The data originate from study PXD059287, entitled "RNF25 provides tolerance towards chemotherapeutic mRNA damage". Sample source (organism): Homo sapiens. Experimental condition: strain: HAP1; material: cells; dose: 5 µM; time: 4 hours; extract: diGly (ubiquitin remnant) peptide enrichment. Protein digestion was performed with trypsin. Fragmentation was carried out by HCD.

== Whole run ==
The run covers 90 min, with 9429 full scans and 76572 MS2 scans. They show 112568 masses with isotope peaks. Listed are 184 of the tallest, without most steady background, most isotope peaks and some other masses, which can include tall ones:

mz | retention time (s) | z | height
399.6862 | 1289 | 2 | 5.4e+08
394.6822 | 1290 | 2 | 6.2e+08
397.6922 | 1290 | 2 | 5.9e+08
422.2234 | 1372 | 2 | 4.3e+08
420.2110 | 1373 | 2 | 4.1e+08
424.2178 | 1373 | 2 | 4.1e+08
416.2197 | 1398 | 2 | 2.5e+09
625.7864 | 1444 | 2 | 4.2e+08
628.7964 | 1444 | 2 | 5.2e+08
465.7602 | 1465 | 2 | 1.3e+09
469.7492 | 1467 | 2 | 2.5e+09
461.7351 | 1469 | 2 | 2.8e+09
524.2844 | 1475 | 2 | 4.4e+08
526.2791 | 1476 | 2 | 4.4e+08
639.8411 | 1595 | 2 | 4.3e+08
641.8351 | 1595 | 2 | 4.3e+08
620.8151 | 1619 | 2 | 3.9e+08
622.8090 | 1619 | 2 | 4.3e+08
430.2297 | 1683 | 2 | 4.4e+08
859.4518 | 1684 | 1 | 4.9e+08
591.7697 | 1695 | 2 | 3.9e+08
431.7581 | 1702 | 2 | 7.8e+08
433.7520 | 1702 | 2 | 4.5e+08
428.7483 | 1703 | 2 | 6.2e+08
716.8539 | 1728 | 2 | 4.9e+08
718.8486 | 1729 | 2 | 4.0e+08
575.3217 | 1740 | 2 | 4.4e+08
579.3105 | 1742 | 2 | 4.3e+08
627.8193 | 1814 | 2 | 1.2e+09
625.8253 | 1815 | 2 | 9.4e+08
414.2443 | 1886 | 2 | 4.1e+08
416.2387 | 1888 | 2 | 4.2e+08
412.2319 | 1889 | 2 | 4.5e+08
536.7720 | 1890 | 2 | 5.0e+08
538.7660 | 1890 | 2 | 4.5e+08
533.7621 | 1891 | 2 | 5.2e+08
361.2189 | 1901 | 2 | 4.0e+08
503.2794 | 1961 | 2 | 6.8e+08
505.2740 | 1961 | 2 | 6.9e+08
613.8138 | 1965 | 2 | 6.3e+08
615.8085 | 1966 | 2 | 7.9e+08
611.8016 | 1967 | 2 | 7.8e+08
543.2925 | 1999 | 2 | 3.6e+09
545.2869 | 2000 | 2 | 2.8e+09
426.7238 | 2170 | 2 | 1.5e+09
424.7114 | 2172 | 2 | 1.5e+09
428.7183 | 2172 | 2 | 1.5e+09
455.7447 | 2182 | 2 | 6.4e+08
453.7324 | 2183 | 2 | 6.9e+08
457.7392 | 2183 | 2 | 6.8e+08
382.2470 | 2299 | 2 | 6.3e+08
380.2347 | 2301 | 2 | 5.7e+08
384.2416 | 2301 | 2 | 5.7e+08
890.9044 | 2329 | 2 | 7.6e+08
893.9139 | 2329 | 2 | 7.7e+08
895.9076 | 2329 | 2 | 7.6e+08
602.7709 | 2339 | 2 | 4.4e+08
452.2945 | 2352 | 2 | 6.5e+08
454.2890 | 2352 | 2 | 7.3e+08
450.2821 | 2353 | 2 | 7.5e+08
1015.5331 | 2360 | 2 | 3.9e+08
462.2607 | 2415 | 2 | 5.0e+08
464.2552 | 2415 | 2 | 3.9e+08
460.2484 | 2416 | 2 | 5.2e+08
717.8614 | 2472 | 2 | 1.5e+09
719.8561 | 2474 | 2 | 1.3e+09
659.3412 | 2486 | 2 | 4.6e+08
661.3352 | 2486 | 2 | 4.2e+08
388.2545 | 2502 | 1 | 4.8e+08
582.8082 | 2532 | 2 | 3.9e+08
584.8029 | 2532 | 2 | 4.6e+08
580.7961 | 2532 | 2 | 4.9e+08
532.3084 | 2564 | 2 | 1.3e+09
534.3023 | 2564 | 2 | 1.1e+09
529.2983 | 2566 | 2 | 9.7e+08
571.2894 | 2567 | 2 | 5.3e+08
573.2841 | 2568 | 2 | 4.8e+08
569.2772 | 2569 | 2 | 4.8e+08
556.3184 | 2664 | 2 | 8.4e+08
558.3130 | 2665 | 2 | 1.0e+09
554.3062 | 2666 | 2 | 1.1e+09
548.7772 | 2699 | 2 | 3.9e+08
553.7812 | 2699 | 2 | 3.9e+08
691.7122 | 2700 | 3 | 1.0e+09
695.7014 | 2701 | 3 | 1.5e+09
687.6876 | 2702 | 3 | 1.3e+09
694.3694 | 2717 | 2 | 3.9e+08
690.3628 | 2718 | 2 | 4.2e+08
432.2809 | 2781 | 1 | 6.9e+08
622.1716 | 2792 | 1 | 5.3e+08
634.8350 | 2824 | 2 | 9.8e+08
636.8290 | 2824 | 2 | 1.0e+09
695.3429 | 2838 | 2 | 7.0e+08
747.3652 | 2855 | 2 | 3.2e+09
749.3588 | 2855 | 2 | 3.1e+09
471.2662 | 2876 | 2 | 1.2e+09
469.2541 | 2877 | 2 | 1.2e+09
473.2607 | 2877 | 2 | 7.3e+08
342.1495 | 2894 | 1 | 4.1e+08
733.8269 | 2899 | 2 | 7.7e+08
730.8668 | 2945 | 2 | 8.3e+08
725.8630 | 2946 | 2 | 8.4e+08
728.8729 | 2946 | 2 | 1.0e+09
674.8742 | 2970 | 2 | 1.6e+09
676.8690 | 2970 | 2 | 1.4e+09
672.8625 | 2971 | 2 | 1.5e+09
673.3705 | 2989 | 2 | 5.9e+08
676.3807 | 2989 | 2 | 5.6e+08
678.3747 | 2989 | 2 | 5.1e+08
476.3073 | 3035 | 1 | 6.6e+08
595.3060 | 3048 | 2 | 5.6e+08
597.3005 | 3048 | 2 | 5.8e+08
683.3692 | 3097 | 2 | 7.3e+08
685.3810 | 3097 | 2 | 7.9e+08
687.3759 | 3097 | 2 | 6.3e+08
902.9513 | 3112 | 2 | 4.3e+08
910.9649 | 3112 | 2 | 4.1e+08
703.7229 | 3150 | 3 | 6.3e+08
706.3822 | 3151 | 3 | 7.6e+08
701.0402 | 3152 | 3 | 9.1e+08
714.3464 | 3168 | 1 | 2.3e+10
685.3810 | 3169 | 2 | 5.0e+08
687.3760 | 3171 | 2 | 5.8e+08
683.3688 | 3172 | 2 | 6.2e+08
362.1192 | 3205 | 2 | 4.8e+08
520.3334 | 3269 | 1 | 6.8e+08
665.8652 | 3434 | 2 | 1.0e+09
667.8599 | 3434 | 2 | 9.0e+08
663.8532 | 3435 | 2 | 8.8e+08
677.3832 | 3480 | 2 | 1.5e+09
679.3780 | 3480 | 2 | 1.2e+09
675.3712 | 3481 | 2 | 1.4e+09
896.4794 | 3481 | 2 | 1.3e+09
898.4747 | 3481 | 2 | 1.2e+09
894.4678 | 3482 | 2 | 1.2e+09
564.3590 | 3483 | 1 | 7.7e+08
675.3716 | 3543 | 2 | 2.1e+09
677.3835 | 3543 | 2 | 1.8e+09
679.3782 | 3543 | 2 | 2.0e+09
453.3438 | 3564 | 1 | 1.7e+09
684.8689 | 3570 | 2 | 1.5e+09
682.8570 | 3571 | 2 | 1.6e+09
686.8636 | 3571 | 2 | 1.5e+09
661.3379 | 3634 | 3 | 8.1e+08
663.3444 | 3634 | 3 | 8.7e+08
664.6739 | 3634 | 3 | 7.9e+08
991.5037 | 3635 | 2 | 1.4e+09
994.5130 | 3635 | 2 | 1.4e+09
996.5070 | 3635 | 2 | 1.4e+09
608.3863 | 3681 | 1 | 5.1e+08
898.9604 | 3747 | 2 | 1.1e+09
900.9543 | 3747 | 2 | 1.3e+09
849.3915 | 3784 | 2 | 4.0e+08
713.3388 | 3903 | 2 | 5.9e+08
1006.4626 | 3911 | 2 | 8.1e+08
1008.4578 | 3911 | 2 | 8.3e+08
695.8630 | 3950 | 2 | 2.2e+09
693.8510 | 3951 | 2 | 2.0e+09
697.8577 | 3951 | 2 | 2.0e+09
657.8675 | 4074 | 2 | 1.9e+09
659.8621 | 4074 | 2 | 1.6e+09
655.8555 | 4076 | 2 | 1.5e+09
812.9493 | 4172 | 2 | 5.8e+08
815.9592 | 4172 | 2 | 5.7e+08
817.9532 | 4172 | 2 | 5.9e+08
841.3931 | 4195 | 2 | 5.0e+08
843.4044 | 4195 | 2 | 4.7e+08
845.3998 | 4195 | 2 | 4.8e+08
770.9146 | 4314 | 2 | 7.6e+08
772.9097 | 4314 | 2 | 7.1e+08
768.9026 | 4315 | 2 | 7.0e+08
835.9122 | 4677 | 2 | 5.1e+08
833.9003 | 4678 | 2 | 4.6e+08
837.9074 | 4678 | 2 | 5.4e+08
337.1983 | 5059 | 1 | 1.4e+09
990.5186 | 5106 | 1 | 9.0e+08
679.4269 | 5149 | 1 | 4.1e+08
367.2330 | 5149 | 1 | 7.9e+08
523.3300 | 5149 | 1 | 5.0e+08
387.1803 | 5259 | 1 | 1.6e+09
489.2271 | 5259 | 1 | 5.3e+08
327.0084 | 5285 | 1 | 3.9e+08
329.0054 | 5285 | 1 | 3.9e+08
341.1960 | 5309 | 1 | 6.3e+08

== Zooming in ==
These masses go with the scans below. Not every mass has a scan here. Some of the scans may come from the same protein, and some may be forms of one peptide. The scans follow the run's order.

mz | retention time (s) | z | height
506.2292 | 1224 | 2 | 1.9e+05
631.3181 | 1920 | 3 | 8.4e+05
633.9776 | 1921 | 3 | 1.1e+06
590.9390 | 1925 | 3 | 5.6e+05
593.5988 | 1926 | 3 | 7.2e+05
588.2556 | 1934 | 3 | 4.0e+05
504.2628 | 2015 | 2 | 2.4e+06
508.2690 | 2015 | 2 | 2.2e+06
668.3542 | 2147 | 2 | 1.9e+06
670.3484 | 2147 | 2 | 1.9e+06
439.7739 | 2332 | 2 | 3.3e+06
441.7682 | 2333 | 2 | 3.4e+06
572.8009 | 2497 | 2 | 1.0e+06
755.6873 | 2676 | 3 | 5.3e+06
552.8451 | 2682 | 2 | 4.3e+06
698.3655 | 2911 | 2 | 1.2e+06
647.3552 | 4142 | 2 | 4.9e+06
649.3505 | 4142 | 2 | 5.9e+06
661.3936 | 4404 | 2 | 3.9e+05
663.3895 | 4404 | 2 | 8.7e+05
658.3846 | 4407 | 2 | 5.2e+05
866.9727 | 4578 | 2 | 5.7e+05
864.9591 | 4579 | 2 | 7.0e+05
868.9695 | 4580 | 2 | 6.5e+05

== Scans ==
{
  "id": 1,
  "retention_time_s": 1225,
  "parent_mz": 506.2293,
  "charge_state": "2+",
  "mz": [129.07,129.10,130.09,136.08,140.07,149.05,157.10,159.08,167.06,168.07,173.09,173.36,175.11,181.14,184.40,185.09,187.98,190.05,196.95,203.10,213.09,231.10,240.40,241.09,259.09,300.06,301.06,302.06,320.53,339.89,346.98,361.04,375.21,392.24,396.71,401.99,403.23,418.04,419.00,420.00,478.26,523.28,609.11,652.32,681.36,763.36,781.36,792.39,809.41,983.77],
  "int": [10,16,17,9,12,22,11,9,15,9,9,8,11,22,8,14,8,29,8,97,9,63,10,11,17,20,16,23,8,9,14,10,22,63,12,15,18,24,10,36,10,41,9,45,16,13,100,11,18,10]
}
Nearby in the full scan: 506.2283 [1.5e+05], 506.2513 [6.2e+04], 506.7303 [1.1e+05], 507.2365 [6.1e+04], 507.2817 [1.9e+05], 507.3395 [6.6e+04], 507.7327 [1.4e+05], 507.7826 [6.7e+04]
Best candidate: TEEEMPNR[Label:13C(6)]
Chance of being right: 99%
Labelled peaks: 181.14: y1, 203.10: a2, 213.09: b2-H2O, 231.10: b2, 259.09: int EE, 375.21: y3-NH3, 392.24: y3, 523.28: y4, 652.32: y5, 763.36: y6-H2O, 781.36: y6

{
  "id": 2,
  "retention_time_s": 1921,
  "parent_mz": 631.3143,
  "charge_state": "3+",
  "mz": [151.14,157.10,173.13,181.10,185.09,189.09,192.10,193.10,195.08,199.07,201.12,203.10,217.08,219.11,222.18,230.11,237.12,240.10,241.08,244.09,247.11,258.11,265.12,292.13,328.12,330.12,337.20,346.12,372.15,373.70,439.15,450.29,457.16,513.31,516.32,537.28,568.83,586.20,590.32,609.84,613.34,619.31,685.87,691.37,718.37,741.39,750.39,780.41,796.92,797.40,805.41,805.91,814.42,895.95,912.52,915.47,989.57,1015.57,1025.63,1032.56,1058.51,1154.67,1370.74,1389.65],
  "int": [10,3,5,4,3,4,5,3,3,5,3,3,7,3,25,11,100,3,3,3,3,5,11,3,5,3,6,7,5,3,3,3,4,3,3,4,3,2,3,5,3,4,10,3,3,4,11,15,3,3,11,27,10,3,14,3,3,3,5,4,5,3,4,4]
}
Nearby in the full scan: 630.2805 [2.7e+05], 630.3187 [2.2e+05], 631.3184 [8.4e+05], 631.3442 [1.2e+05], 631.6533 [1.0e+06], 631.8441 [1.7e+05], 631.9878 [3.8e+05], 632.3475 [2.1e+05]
Best candidate: TYQESEEIK[Label:2H(4)]SNELDAK[Label:2H(4)]
Chance of being right: 99%
Labelled peaks: 151.14: y1, 189.09: int ES-CO, 199.07: int ES-H2O, 217.08: int ES, 222.18: y2, 230.11: int QE-CO, 237.12: a2, 240.10: int QE-H2O, 244.09: int NE, 247.11: b2-H2O, 258.11: int QE, 265.12: b2, 292.13: int YQ, 337.20: y3, 346.12: int ESE, 450.29: y4, 513.31: y9²⁺, 568.83: y10-H2O²⁺, 685.87: y12²⁺, 741.39: y13-H2O²⁺, 750.39: y13²⁺, 780.41: y7, 805.41: y14-H2O²⁺, 805.91: y14-NH3²⁺, 814.42: y14²⁺, 895.95: y15²⁺, 912.52: y8, 1025.63: y9, 1154.67: y10, 1370.74: y12

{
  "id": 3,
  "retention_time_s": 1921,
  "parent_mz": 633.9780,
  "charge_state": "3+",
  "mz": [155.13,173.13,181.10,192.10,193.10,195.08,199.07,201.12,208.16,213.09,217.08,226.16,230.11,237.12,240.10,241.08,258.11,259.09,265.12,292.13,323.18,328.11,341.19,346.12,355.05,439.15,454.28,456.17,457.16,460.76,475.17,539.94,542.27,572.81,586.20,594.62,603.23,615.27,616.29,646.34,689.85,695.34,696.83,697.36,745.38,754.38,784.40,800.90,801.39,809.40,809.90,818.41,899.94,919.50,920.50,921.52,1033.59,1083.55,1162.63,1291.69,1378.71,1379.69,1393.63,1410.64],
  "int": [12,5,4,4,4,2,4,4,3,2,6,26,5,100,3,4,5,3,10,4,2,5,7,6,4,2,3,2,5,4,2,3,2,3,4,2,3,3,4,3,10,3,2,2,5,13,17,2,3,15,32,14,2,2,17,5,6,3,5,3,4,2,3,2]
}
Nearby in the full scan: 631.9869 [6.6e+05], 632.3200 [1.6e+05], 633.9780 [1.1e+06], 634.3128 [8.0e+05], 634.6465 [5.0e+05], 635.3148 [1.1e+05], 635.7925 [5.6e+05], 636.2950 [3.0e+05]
Relative to scan 2, this peptide measures about 7.99 Da heavier. The peaks in common include that scan's b2. Moved by the same mass, divided by the ion's charge: scan 2's y8 to 920.50, y12 to 1378.71, y12²⁺ to 689.85, y13²⁺ to 754.38, y14²⁺ to 818.41.
Best candidate: TYQESEEIK[Label:13C(6)15N(2)]SNELDAK[Label:13C(6)15N(2)]
Chance of being right: 99%
Labelled peaks: 155.13: y1, 199.07: int ES-H2O, 217.08: int ES, 226.16: y2, 230.11: int QE-CO, 237.12: a2, 240.10: int QE-H2O, 241.08: int EE-H2O, 258.11: int QE, 259.09: int EE, 265.12: b2, 292.13: int YQ, 328.11: int ESE-H2O, 341.19: y3, 346.12: int ESE, 454.28: y4, 460.76: y8²⁺, 475.17: int ESEE, 572.81: y10-H2O²⁺, 646.34: y11²⁺, 689.85: y12²⁺, 697.36: y6, 745.38: y13-H2O²⁺, 754.38: y13²⁺, 784.40: y7, 809.40: y14-H2O²⁺, 809.90: y14-NH3²⁺, 818.41: y14²⁺, 899.94: y15²⁺, 920.50: y8, 1033.59: y9, 1162.63: y10, 1378.71: y12

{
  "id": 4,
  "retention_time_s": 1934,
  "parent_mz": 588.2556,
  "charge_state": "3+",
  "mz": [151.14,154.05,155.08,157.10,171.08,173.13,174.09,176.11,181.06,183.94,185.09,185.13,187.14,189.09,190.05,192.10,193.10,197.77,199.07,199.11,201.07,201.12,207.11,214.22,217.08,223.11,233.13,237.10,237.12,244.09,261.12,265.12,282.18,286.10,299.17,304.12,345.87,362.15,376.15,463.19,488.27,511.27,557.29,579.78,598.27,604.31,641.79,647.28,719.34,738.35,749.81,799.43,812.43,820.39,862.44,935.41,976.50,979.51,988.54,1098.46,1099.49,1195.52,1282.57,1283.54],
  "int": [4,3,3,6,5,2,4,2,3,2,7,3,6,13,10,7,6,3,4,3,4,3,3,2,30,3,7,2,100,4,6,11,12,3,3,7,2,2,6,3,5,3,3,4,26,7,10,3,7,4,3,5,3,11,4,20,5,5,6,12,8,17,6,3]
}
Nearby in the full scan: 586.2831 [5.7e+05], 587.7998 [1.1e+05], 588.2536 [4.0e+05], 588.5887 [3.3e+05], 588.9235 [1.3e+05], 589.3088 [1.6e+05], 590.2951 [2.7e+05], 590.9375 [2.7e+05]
Best candidate: TYSESPYDTDC[+125.0477]TKK
Chance of being right: 90%
Labelled peaks: 157.10: int SP-CO, 185.09: int SP, 189.09: int SE-CO, 199.07: int SE-H2O, 217.08: int SE, 233.13: int PY-CO, 237.12: a2, 261.12: int PY, 265.12: b2, 286.10: int SES-H2O, 304.12: int SES, 376.15: int PYD, 463.19: b4-H2O, 598.27: y9²⁺, 604.31: y4, 641.79: y10²⁺, 719.34: y5, 820.39: y6, 935.41: y7, 1098.46: y8, 1195.52: y9, 1282.57: y10

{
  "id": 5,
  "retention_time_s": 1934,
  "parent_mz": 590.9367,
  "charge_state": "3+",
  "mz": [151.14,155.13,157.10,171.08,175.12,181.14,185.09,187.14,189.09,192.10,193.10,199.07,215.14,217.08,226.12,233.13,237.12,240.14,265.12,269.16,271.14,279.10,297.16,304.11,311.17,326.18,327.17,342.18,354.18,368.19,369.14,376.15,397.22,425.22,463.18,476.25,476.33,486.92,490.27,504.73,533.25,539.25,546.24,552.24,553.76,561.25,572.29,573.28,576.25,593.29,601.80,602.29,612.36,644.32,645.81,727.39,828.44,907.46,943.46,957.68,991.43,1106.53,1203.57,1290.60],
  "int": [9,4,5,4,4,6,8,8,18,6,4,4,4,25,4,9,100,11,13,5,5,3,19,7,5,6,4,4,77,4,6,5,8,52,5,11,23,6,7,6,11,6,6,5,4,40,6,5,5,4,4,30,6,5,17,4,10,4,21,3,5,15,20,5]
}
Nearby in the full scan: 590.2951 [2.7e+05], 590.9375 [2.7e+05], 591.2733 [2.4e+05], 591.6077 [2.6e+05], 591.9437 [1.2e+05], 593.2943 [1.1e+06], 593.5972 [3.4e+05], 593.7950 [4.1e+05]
Relative to scan 4, the neutral mass is about 8.04 Da heavier. Shared peaks include that scan's b2. Shifted by that mass: scan 4's y4 to 612.36, y5 to 727.39, y6 to 828.44, y7 to 943.46, y9 to 1203.57.
Best candidate: TYSESPYDTDC[+125.0477]TK[+4.0251]K[+4.0251]
Chance of being right: 90%
Labelled peaks: 151.14: y1, 237.12: a2, 265.12: b2, 304.11: int SES, 376.15: int PYD, 463.18: b4-H2O, 553.76: y8²⁺, 593.29: y9-H2O²⁺, 602.29: y9²⁺, 612.36: y4, 645.81: y10²⁺, 727.39: y5, 828.44: y6, 943.46: y7, 1106.53: y8, 1203.57: y9, 1290.60: y10

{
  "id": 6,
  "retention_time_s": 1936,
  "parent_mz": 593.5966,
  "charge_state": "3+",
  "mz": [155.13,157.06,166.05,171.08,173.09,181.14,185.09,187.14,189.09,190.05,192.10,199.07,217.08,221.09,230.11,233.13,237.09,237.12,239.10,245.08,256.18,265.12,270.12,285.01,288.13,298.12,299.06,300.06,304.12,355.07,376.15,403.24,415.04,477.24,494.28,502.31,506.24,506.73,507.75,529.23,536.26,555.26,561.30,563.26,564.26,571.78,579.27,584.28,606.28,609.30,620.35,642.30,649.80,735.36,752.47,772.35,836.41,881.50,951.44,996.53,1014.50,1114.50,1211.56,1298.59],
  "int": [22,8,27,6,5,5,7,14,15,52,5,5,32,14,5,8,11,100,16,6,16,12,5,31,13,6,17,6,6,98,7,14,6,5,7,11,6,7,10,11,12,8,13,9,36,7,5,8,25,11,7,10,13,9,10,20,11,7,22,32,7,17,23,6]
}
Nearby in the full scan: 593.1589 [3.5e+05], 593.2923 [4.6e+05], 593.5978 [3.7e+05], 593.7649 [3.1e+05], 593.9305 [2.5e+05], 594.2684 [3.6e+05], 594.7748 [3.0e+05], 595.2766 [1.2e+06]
Against scan 4, this peptide measures about 16.02 Da heavier. Recurring here: scan 4's b2. Shifted by that mass: that scan's y4 to 620.35, y5 to 735.36, y6 to 836.41, y7 to 951.44, y8 to 1114.50.
Best candidate: TYSESPYDTDC[+125.0477]TK[+8.0142]K[+8.0142]
Chance of being right: 90%
Labelled peaks: 155.13: y1, 237.12: a2, 265.12: b2, 304.12: int SES, 376.15: int PYD, 606.28: y9²⁺, 620.35: y4, 649.80: y10²⁺, 735.36: y5, 836.41: y6, 951.44: y7, 1114.50: y8, 1211.56: y9, 1298.59: y10

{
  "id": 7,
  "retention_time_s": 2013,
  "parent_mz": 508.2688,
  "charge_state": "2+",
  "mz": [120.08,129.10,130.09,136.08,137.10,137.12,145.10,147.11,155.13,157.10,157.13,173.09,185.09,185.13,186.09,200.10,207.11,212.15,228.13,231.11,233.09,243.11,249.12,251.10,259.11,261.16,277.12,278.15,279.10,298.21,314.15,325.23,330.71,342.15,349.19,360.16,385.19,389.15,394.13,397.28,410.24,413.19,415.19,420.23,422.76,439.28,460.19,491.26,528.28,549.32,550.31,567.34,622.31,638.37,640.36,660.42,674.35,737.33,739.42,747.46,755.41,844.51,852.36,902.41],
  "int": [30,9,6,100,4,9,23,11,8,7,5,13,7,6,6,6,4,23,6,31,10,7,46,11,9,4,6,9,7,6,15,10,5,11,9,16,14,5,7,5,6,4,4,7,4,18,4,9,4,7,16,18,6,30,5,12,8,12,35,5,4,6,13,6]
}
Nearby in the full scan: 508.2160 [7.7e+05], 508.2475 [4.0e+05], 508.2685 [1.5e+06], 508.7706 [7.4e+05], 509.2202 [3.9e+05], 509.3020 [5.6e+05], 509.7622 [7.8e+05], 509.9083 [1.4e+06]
Best candidate: EFTAQNLGK[Label:13C(6)15N(2)]
Chance of being right: 99%
Labelled peaks: 120.08: immonium F, 137.12: y1-H2O, 155.13: y1, 212.15: y2, 249.12: a2, 259.11: b2-H2O, 277.12: b2, 314.15: int AQN, 325.23: y3, 360.16: b3-H2O, 415.19: int TAQN, 439.28: y4, 550.31: y5-NH3, 567.34: y5, 638.37: y6, 739.42: y7

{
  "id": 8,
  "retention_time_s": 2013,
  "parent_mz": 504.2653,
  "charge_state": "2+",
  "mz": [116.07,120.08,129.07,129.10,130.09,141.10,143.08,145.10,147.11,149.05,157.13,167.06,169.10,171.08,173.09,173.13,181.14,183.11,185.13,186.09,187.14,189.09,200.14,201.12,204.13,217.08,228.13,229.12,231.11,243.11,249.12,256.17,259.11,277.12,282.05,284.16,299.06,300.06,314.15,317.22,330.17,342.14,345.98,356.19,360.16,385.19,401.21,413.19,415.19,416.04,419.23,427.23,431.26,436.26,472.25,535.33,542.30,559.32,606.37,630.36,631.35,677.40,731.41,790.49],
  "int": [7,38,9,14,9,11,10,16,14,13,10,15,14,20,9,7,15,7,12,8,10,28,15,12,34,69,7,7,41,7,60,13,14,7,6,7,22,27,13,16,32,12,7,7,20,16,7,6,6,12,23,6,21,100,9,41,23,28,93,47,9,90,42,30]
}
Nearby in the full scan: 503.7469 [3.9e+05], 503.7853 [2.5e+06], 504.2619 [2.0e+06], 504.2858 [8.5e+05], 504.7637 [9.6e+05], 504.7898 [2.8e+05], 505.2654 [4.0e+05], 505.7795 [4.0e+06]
Relative to scan 7, this peptide measures about 8.01 Da lighter. Shared peaks include that scan's b2. Moved by the same mass: that scan's y3 to 317.22, y4 to 431.26, y5 to 559.32, y6 to 630.36, y7 to 731.41.
Best candidate: EFTAQNLGK
Chance of being right: 99%
Labelled peaks: 120.08: immonium F, 129.10: y1-H2O, 130.09: y1-NH3, 147.11: y1, 204.13: y2, 249.12: a2, 259.11: b2-H2O, 277.12: b2, 314.15: int AQN, 317.22: y3, 356.19: int QNL, 360.16: b3-H2O, 415.19: int TAQN, 431.26: y4, 542.30: y5-NH3, 559.32: y5, 630.36: y6, 731.41: y7

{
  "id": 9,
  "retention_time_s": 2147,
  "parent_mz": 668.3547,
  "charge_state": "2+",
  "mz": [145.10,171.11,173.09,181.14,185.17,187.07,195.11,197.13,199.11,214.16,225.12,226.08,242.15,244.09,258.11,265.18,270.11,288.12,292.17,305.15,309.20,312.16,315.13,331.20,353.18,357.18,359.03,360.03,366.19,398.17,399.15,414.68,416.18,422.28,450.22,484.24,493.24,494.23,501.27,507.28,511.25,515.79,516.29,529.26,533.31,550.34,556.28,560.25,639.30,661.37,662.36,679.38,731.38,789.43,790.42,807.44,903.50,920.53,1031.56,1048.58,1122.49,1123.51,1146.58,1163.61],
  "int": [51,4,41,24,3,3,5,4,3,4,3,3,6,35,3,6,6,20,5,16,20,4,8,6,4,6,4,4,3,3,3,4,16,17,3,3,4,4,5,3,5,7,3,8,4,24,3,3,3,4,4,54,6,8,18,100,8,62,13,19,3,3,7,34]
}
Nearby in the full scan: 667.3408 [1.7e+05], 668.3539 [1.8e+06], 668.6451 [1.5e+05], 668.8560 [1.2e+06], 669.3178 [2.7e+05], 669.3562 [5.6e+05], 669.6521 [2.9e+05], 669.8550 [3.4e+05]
Best candidate: TADQLQEQLQR[Label:13C(6)]
Chance of being right: 99%
Labelled peaks: 145.10: a2, 173.09: b2, 181.14: y1, 187.07: int AD, 214.16: int QL-CO, 242.15: int QL, 244.09: int DQ, 258.11: int QE, 270.11: b3-H2O, 288.12: b3, 292.17: y2-NH3, 309.20: y2, 315.13: int ADQ, 357.18: int DQL, 398.17: b4-H2O, 399.15: b4-NH3, 416.18: b4, 422.28: y3, 501.27: a5, 511.25: b5-H2O, 515.79: y8-H2O²⁺, 516.29: y8-NH3²⁺, 529.26: b5, 533.31: y4-NH3, 550.34: y4, 661.37: y5-H2O, 662.36: y5-NH3, 679.38: y5, 789.43: y6-H2O, 790.42: y6-NH3, 807.44: y6, 903.50: y7-NH3, 920.53: y7, 1031.56: y8-NH3, 1048.58: y8, 1146.58: y9-NH3, 1163.61: y9

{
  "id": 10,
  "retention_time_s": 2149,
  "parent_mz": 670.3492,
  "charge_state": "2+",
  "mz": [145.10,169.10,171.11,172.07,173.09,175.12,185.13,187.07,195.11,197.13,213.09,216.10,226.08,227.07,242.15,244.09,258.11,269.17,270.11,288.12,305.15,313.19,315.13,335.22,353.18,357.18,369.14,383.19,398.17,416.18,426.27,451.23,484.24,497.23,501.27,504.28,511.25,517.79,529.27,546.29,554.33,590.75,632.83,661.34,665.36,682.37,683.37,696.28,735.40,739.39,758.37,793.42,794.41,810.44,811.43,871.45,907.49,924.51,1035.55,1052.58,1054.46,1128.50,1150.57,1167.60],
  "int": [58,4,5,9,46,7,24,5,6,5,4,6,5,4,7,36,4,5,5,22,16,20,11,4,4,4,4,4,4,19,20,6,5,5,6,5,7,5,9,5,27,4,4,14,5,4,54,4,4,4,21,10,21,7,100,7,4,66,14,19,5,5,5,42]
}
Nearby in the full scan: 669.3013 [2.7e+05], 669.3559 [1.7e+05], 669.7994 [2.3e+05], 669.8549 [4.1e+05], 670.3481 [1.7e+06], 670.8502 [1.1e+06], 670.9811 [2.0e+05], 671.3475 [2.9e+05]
Against scan 9, this peptide measures about 3.99 Da heavier. Recurring here: that scan's b2, b3, b4 and b5. Shifted by that mass: that scan's y1 to 185.13, y2 to 313.19, y3 to 426.27, y4 to 554.33, y5 to 683.37.
Best candidate: TADQLQEQLQR[Label:13C(6)15N(4)]
Chance of being right: 99%
Labelled peaks: 145.10: a2, 173.09: b2, 185.13: y1, 187.07: int AD, 216.10: int DQ-CO, 242.15: int QL, 244.09: int DQ, 258.11: int QE, 270.11: b3-H2O, 288.12: b3, 313.19: y2, 315.13: int ADQ, 357.18: int DQL, 398.17: b4-H2O, 416.18: b4, 426.27: y3, 501.27: a5, 511.25: b5-H2O, 517.79: y8-H2O²⁺, 529.27: b5, 554.33: y4, 661.34: p-H2O²⁺, 665.36: y5-H2O, 683.37: y5, 793.42: y6-H2O, 794.41: y6-NH3, 811.43: y6, 907.49: y7-NH3, 924.51: y7, 1035.55: y8-NH3, 1052.58: y8, 1150.57: y9-NH3, 1167.60: y9

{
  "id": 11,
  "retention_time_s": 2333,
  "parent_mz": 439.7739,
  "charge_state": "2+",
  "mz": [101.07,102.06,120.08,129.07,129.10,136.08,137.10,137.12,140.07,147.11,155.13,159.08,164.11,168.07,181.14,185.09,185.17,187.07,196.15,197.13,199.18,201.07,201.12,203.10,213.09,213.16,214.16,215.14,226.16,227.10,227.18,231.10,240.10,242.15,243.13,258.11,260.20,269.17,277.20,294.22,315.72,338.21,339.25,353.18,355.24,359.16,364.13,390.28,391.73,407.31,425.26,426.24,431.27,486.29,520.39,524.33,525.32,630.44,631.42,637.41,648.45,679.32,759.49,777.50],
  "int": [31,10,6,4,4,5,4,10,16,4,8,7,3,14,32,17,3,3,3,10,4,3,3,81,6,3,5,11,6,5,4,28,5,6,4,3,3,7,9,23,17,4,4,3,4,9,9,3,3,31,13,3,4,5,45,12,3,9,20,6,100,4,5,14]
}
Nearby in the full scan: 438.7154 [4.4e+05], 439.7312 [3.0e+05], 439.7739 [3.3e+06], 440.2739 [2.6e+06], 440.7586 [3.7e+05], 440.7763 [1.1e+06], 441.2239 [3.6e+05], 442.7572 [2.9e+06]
Best candidate: TEQLIIR[Label:13C(6)]
Chance of being right: 99%
Labelled peaks: 101.07: immonium Q, 102.06: immonium E, 164.11: y1-NH3, 181.14: y1, 199.18: int LI-CO, 203.10: a2, 213.09: b2-H2O, 214.16: int QL-CO, 227.18: int LI, 231.10: b2, 240.10: int EQ-H2O, 242.15: int QL, 258.11: int EQ, 277.20: y2-NH3, 294.22: y2, 355.24: int QLI, 359.16: b3, 390.28: y3-NH3, 407.31: y3, 520.39: y4, 631.42: y5-NH3, 648.45: y5, 777.50: y6

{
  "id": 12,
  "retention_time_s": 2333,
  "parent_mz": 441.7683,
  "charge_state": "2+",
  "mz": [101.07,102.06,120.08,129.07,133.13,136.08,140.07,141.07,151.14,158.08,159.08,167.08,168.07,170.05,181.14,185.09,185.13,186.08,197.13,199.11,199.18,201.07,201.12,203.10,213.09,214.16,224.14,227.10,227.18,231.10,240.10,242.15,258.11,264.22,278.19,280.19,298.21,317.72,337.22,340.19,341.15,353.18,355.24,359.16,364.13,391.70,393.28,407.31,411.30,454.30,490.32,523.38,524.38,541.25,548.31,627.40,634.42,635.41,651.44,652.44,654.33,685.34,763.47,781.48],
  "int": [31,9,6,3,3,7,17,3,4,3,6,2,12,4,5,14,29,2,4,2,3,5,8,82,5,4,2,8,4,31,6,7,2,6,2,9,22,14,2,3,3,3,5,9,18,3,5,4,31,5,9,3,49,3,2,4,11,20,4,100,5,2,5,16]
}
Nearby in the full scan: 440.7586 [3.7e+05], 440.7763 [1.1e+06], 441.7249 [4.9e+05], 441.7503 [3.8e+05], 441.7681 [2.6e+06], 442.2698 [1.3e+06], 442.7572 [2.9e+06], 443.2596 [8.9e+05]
Relative to scan 11, this peptide measures about 3.99 Da heavier. The peaks in common include scan 11's b2 and b3. Moved by the same mass: scan 11's y1 to 185.13, y2 to 298.21, y3 to 411.30, y4 to 524.38, y5 to 652.44.
Best candidate: TEQLIIR[Label:13C(6)15N(4)]
Chance of being right: 99%
Labelled peaks: 101.07: immonium Q, 102.06: immonium E, 185.13: y1, 199.18: int LI-CO, 203.10: a2, 213.09: b2-H2O, 214.16: int QL-CO, 227.18: int LI, 231.10: b2, 240.10: int EQ-H2O, 242.15: int QL, 258.11: int EQ, 298.21: y2, 341.15: b3-H2O, 355.24: int QLI, 359.16: b3, 411.30: y3, 524.38: y4, 635.41: y5-NH3, 652.44: y5, 763.47: y6-H2O, 781.48: y6

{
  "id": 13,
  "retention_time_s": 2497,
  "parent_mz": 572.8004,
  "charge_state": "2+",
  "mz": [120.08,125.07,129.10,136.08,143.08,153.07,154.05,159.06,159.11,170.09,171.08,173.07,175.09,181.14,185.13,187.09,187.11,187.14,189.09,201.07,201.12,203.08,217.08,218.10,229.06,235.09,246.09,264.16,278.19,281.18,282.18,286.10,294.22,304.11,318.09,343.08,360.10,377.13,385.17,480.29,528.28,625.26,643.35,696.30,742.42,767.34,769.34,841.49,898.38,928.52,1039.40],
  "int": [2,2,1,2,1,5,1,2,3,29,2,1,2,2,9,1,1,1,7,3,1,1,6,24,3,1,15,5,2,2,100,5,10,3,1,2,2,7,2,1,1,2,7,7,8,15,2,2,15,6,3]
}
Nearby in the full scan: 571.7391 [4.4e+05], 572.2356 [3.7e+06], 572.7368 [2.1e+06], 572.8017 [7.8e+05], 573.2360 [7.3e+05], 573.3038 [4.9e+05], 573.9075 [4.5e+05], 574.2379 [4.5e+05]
Best candidate: SESVVYADIR[Label:13C(6)]
Chance of being right: 99%
Labelled peaks: 136.08: immonium Y, 181.14: y1, 189.09: a2, 217.08: b2, 286.10: b3-H2O, 294.22: y2, 304.11: b3, 385.17: b4-H2O, 480.29: y4, 643.35: y5, 742.42: y6, 841.49: y7, 928.52: y8

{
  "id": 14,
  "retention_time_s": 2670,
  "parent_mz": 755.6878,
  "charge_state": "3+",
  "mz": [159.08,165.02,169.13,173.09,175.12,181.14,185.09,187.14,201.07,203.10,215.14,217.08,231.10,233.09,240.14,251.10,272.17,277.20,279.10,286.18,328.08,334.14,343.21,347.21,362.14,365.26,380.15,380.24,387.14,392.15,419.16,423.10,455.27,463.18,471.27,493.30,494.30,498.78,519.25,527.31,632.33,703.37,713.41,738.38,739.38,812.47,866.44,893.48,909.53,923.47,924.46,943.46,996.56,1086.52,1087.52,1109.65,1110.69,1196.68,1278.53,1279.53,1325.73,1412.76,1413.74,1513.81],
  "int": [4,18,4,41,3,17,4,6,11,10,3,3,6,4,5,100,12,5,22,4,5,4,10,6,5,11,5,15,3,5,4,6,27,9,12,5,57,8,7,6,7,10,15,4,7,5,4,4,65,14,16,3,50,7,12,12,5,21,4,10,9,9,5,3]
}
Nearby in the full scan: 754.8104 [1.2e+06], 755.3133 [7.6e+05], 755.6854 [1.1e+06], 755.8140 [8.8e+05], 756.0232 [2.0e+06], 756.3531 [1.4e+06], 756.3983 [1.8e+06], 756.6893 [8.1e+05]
Best candidate: DYTGC[+125.0477]STSESLSPVK[+114.0429]QAPR
Chance of being right: 90%
Labelled peaks: 159.08: int TG, 175.12: y1, 185.09: int SP, 217.08: int SE, 251.10: a2, 272.17: y2, 279.10: b2, 343.21: y3, 362.14: b3-H2O, 380.15: b3, 419.16: b4-H2O, 455.27: y7²⁺, 471.27: y4, 498.78: y8²⁺, 713.41: y5, 812.47: y6, 909.53: y7, 943.46: y16²⁺, 996.56: y8, 1109.65: y9, 1196.68: y10, 1325.73: y11, 1412.76: y12, 1513.81: y13

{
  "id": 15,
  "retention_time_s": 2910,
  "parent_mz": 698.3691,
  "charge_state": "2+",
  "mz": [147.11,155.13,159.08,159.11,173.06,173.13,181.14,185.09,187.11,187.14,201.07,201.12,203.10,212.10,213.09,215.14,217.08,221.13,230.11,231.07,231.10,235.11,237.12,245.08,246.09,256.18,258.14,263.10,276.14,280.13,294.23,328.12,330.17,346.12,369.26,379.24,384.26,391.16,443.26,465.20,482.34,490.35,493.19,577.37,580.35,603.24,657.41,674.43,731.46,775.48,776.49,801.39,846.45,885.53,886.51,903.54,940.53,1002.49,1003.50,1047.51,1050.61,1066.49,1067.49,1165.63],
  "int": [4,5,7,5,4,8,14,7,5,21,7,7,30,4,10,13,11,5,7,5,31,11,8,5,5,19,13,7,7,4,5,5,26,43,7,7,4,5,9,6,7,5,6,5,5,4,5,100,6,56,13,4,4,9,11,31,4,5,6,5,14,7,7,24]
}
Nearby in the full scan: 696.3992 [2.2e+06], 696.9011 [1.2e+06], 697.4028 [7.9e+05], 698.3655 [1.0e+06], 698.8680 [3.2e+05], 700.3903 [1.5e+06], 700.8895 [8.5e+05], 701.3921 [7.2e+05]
Best candidate: TEDFQTPSPVLR[Label:13C(6)]
Chance of being right: 99%
Labelled peaks: 181.14: y1, 185.09: int PS, 203.10: a2, 212.10: int QT-H2O, 213.09: b2-H2O, 217.08: int ED-CO, 230.11: int QT, 231.10: b2, 235.11: int DF-CO, 245.08: int ED, 263.10: int DF, 276.14: int FQ, 294.23: y2, 328.12: b3-H2O, 346.12: b3, 379.24: y7-H2O²⁺, 391.16: int DFQ, 465.20: a4, 490.35: y4, 493.19: b4, 603.24: b5-H2O, 657.41: y6-NH3, 674.43: y6, 775.48: y7, 885.53: y8-H2O, 886.51: y8-NH3, 903.54: y8, 1050.61: y9, 1165.63: y10

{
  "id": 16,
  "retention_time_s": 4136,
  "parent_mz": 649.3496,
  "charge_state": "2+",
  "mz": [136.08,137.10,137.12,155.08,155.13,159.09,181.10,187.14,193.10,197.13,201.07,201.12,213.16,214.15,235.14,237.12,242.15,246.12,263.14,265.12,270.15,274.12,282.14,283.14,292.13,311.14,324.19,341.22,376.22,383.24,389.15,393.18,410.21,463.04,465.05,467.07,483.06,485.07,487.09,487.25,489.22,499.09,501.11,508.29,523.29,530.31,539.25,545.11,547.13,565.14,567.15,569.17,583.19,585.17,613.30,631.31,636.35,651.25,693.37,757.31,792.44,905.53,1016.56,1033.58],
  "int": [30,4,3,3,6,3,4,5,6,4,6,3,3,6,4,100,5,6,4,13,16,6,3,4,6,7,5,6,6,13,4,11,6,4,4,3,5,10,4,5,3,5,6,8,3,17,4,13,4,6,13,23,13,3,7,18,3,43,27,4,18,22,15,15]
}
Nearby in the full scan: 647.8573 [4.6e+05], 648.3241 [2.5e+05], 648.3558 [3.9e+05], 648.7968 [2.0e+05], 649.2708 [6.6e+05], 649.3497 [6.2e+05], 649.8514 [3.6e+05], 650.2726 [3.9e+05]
Best candidate: TYQLVYFLDK[Label:13C(6)15N(2)]
Chance of being right: 99%
Labelled peaks: 136.08: immonium Y, 137.12: y1-H2O, 155.13: y1, 213.16: int LV, 214.15: int QL-CO, 235.14: int VY-CO, 237.12: a2, 242.15: int QL, 263.14: int VY, 265.12: b2, 270.15: y2, 283.14: int YF-CO, 292.13: int YQ, 311.14: int YF, 341.22: int QLV, 376.22: int LVY, 383.24: y3, 393.18: b3, 410.21: int VYF, 508.29: y8-H2O²⁺, 523.29: int LVYF, 530.31: y4, 539.25: int YFLD, 693.37: y5, 792.44: y6, 905.53: y7, 1016.56: y8-NH3, 1033.58: y8

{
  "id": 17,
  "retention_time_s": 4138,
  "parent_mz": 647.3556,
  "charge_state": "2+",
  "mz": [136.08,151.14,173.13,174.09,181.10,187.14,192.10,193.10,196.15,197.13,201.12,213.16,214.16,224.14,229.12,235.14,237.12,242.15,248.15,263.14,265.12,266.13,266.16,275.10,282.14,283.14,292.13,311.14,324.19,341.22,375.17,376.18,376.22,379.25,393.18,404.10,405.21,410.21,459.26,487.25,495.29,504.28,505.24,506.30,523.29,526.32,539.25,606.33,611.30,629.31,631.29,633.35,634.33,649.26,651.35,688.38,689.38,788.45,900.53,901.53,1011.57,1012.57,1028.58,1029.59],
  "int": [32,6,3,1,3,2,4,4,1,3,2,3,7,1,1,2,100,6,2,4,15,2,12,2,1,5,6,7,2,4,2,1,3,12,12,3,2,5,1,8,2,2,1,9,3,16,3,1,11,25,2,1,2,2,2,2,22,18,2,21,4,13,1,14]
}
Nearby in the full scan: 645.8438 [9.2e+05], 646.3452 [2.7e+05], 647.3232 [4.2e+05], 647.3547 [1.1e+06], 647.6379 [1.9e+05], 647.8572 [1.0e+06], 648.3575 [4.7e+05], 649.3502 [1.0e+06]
Against scan 16, the neutral mass is about 3.99 Da lighter. Shared peaks include scan 16's b2 and b3. Moved by the same mass: that scan's y1 to 151.14, y2 to 266.16, y3 to 379.25, y4 to 526.32, y5 to 689.38.
Best candidate: TYQLVYFLDK[Label:2H(4)]
Chance of being right: 99%
Labelled peaks: 136.08: immonium Y, 151.14: y1, 201.12: int LD-CO, 213.16: int LV, 214.16: int QL-CO, 229.12: int LD, 235.14: int VY-CO, 237.12: a2, 242.15: int QL, 248.15: y2-H2O, 263.14: int VY, 265.12: b2, 266.16: y2, 283.14: int YF-CO, 292.13: int YQ, 311.14: int YF, 341.22: int QLV, 375.17: b3-H2O, 376.22: int LVY, 379.25: y3, 393.18: b3, 405.21: int YQL, 410.21: int VYF, 504.28: int YQLV, 506.30: y8-H2O²⁺, 523.29: int LVYF, 526.32: y4, 539.25: int YFLD, 689.38: y5, 788.45: y6, 901.53: y7, 1011.57: y8-H2O, 1012.57: y8-NH3, 1029.59: y8

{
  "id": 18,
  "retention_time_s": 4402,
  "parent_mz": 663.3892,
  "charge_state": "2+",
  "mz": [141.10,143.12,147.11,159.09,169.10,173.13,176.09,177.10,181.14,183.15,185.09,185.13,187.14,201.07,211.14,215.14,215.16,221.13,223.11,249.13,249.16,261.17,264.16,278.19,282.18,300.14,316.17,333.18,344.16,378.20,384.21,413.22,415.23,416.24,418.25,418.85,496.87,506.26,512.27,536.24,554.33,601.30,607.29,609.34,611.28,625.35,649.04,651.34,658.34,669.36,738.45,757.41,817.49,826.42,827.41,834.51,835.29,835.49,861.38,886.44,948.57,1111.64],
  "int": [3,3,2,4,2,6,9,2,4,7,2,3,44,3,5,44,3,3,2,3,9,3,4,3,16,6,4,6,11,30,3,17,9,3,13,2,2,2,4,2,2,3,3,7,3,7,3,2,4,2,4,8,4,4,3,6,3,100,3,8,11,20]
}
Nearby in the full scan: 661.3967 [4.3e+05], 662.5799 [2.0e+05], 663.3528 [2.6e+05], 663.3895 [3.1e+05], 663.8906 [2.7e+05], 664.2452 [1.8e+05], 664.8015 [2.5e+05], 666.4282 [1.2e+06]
Best candidate: TLYIPILTEPR[Label:13C(6)15N(4)]
Chance of being right: 99%
Labelled peaks: 183.15: int IP-CO, 185.13: y1, 187.14: a2, 211.14: int IP, 215.14: b2, 282.18: y2, 378.20: b3, 418.25: y7²⁺, 512.27: y4, 625.35: y5, 738.45: y6, 817.49: y7-H2O, 835.49: y7, 948.57: y8, 1111.64: y9

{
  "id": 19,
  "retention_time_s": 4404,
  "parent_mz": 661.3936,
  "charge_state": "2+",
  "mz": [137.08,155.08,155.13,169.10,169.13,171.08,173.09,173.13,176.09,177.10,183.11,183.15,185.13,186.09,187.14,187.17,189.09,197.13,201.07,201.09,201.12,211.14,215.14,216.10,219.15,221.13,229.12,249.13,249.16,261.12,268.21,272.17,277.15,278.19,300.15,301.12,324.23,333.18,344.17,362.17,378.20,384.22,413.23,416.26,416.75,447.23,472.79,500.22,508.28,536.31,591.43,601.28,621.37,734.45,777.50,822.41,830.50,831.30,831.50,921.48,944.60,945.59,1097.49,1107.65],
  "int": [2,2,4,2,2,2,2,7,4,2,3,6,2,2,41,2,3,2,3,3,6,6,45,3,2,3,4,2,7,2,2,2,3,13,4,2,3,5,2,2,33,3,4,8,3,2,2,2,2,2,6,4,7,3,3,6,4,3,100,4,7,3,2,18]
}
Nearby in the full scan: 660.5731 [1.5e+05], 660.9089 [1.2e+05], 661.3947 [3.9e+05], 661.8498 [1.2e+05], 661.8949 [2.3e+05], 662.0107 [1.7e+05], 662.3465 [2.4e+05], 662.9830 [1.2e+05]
Compared with scan 18, this peptide measures about 3.99 Da lighter. Recurring here: that scan's b2 and b3. Moved by the same mass: scan 18's y2 to 278.19, y4 to 508.28, y5 to 621.37, y6 to 734.45, y7 to 831.50.
Best candidate: TLYIPILTEPR[Label:13C(6)]
Chance of being right: 99%
Labelled peaks: 183.15: int IP-CO, 187.14: a2, 197.13: b2-H2O, 211.14: int IP, 215.14: b2, 249.16: int LY-CO, 277.15: int LY, 278.19: y2, 324.23: int IPI, 378.20: b3, 416.26: y7²⁺, 472.79: y8²⁺, 508.28: y4, 621.37: y5, 734.45: y6, 831.50: y7, 944.60: y8, 1107.65: y9

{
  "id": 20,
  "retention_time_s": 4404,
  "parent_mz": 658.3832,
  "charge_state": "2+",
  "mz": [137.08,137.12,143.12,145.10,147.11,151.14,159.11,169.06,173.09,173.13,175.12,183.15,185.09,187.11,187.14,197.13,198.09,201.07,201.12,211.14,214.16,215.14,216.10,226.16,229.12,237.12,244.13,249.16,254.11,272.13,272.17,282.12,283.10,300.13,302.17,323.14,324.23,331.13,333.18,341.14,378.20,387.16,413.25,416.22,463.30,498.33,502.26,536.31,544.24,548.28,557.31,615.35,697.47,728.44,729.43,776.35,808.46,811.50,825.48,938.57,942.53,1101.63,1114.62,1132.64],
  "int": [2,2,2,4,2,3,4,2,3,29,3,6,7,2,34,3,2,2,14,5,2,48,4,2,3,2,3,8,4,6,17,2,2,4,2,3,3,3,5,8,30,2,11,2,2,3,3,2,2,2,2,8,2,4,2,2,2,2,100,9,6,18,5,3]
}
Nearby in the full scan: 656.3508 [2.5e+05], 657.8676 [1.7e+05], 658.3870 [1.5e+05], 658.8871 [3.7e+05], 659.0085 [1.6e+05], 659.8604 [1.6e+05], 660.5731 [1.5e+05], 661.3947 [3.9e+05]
Against scan 19, the neutral mass is about 6.02 Da lighter. Recurring here: scan 19's b2 and b3. Moved by the same mass, divided by the ion's charge: scan 19's y2 to 272.17, y4 to 502.26, y5 to 615.35, y7 to 825.48, y7²⁺ to 413.25.
Best candidate: TLYIPILTEPR
Chance of being right: 99%
Labelled peaks: 175.12: y1, 183.15: int IP-CO, 187.14: a2, 197.13: b2-H2O, 211.14: int IP, 215.14: b2, 272.17: y2, 324.23: int IPI, 378.20: b3, 413.25: y7²⁺, 502.26: y4, 615.35: y5, 808.46: y7-NH3, 825.48: y7, 938.57: y8, 1101.63: y9

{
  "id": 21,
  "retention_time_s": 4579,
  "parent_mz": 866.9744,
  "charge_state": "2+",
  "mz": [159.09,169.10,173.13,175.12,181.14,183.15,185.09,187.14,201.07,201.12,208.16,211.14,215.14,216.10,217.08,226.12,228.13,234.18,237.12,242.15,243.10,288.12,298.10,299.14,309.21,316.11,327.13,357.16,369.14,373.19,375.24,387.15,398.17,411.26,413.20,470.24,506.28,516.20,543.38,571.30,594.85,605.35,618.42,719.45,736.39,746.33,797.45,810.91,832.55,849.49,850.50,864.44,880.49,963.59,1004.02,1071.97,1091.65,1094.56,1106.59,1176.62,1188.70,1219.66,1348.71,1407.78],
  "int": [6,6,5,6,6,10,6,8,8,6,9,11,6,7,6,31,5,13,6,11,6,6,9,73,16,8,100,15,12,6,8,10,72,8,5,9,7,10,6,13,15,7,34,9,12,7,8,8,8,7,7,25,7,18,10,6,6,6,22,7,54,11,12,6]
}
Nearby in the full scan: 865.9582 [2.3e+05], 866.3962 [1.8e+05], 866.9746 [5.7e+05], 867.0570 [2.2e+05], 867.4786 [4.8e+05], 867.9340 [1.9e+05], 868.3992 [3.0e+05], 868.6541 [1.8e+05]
Best candidate: YYAFPQMITPLVTK[Label:2H(4)]G
Chance of being right: 99%
Labelled peaks: 173.13: int VT-CO, 183.15: int PL-CO, 187.14: int IT-CO, 201.12: int VT, 208.16: y2, 211.14: int PL, 215.14: int IT, 226.12: int PQ, 234.18: int TK[Label:2H(4)], 299.14: a2, 309.21: y3, 327.13: b2, 357.16: int PQM, 373.19: int FPQ, 398.17: b3, 411.26: int TPLV, 470.24: int PQMI, 543.38: int PLVTK[Label:2H(4)], 594.85: y11²⁺, 618.42: y6, 719.45: y7, 832.55: y8, 963.59: y9, 1091.65: y10, 1188.70: y11

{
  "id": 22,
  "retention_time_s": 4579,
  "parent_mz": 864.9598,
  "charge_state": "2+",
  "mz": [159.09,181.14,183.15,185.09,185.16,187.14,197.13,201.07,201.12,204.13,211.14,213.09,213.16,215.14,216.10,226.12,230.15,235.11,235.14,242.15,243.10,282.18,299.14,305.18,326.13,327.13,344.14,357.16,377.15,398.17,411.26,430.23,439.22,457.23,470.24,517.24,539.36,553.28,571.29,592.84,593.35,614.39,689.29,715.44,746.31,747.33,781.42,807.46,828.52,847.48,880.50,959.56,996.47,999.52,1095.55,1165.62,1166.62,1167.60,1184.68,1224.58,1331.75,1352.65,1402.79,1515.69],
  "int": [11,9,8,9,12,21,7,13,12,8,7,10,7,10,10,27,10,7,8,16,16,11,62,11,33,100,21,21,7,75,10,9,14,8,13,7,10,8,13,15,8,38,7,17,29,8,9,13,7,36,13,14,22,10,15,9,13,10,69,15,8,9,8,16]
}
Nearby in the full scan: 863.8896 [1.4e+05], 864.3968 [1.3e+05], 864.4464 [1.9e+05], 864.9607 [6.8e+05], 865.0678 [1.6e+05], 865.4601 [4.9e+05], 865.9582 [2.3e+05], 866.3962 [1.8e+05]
Against scan 21, this peptide measures about 4.03 Da lighter. Recurring here: scan 21's b2 and b3. Shifted by that mass: scan 21's y2 to 204.13, y3 to 305.18, y6 to 614.39, y8 to 828.52, y9 to 959.56.
Best candidate: YYAFPQMITPLVTKG
Chance of being right: 99%
Labelled peaks: 183.15: int PL-CO, 185.16: int LV-CO, 187.14: int IT-CO, 197.13: int IT-H2O, 201.12: int VT, 204.13: y2, 211.14: int PL, 213.16: int LV, 215.14: int IT, 226.12: int PQ, 230.15: int TK, 235.11: int YA, 299.14: a2, 305.18: y3, 327.13: b2, 357.16: int PQM, 398.17: b3, 411.26: int TPLV, 470.24: int PQMI, 539.36: int PLVTK, 571.29: int PQMIT, 592.84: y11²⁺, 614.39: y6, 715.44: y7, 828.52: y8, 959.56: y9, 996.47: b8-H2O, 1184.68: y11, 1331.75: y12, 1402.79: y13

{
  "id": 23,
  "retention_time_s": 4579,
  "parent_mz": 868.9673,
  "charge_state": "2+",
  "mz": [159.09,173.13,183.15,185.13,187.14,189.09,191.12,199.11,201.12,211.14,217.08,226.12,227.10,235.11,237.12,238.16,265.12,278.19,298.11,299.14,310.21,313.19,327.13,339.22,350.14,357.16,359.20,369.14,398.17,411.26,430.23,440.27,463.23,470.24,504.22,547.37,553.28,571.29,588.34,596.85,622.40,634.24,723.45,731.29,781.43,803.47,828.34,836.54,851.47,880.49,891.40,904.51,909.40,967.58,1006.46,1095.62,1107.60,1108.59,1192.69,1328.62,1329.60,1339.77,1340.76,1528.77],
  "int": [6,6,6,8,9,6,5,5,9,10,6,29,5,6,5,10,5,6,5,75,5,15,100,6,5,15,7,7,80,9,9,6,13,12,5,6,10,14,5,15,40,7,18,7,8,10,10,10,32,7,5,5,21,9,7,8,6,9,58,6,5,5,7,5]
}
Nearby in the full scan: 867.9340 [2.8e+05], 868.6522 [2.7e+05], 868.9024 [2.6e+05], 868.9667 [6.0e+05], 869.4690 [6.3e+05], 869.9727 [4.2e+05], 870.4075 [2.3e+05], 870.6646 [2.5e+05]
Compared with scan 22, this peptide measures about 8.02 Da heavier. Recurring here: that scan's b2 and b3. Shifted by that mass: scan 22's y3 to 313.19, y6 to 622.40, y7 to 723.45, y8 to 836.54, y9 to 967.58.
Best candidate: YYAFPQMITPLVTK[Label:13C(6)15N(2)]G
Chance of being right: 99%
Labelled peaks: 173.13: int VT-CO, 183.15: int PL-CO, 199.11: int TP, 201.12: int VT, 211.14: int PL, 226.12: int PQ, 235.11: int YA, 238.16: int TK[Label:13C(6)15N(2)], 299.14: a2, 310.21: int PLV, 313.19: y3, 327.13: b2, 357.16: int PQM, 398.17: b3, 411.26: int TPLV, 470.24: int PQMI, 547.37: int PLVTK[Label:13C(6)15N(2)], 571.29: int PQMIT, 588.34: y11-NH3²⁺, 596.85: y11²⁺, 622.40: y6, 723.45: y7, 836.54: y8, 967.58: y9, 1095.62: y10, 1192.69: y11, 1339.77: y12

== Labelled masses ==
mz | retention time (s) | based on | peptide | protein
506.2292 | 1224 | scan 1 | TEEEMPNR[Label:13C(6)] | CEP350
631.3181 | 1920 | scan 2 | TYQESEEIK[Label:2H(4)]SNELDAK[Label:2H(4)] | CCDC186
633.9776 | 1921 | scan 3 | TYQESEEIK[Label:13C(6)15N(2)]SNELDAK[Label:13C(6)15N(2)] | CCDC186
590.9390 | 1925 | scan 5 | TYSESPYDTDC[+125.0477]TK[+4.0251]K[+4.0251] | CCDC186
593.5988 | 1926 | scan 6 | TYSESPYDTDC[+125.0477]TK[+8.0142]K[+8.0142] | CCDC186
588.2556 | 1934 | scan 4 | TYSESPYDTDC[+125.0477]TKK | CCDC186
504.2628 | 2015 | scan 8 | EFTAQNLGK | EIF3H
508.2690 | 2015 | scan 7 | EFTAQNLGK[Label:13C(6)15N(2)] | EIF3H
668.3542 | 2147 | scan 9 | TADQLQEQLQR[Label:13C(6)] | CCDC186
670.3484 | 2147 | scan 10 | TADQLQEQLQR[Label:13C(6)15N(4)] | CCDC186
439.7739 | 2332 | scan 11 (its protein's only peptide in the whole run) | TEQLIIR[Label:13C(6)] | NPC1 (rests on one peptide)
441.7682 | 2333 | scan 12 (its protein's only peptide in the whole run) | TEQLIIR[Label:13C(6)15N(4)] | NPC1 (rests on one peptide)
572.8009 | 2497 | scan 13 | SESVVYADIR[Label:13C(6)] | MPZL1
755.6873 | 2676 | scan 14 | DYTGC[+125.0477]STSESLSPVK[+114.0429]QAPR | MPZL1
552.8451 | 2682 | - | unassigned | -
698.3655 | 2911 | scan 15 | TEDFQTPSPVLR[Label:13C(6)] | CEP350
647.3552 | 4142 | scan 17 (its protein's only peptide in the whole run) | TYQLVYFLDK[Label:2H(4)] | RNPEP (rests on one peptide)
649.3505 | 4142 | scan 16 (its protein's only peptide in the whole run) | TYQLVYFLDK[Label:13C(6)15N(2)] | RNPEP (rests on one peptide)
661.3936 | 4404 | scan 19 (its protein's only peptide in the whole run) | TLYIPILTEPR[Label:13C(6)] | LYSMD1 (rests on one peptide)
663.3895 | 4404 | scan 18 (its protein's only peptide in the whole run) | TLYIPILTEPR[Label:13C(6)15N(4)] | LYSMD1 (rests on one peptide)
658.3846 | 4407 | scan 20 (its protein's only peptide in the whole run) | TLYIPILTEPR | LYSMD1 (rests on one peptide)
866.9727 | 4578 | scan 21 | YYAFPQMITPLVTK[Label:2H(4)]G | GAMT
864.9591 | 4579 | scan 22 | YYAFPQMITPLVTKG | GAMT
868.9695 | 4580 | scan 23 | YYAFPQMITPLVTK[Label:13C(6)15N(2)]G | GAMT

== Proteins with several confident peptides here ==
- Scans 1 and 15: 2 peptides of Centrosome-associated protein 350 (CEP350, Q5VT06). These scans cover residues 221-228 and 2199-2210 of its 3117 residues.
- Scans 2, 3, 4, 5, 6, 9 and 10: 3 peptides of Coiled-coil domain-containing protein 186 (CCDC186, Q7Z3E2). These scans cover residues 135-148, 440-455 and 542-552 of its 898 residues.
- Scans 13 and 14: 2 peptides of Myelin protein zero-like protein 1 (MPZL1, O95297). These scans cover residues 199-217 and 258-267 of its 269 residues.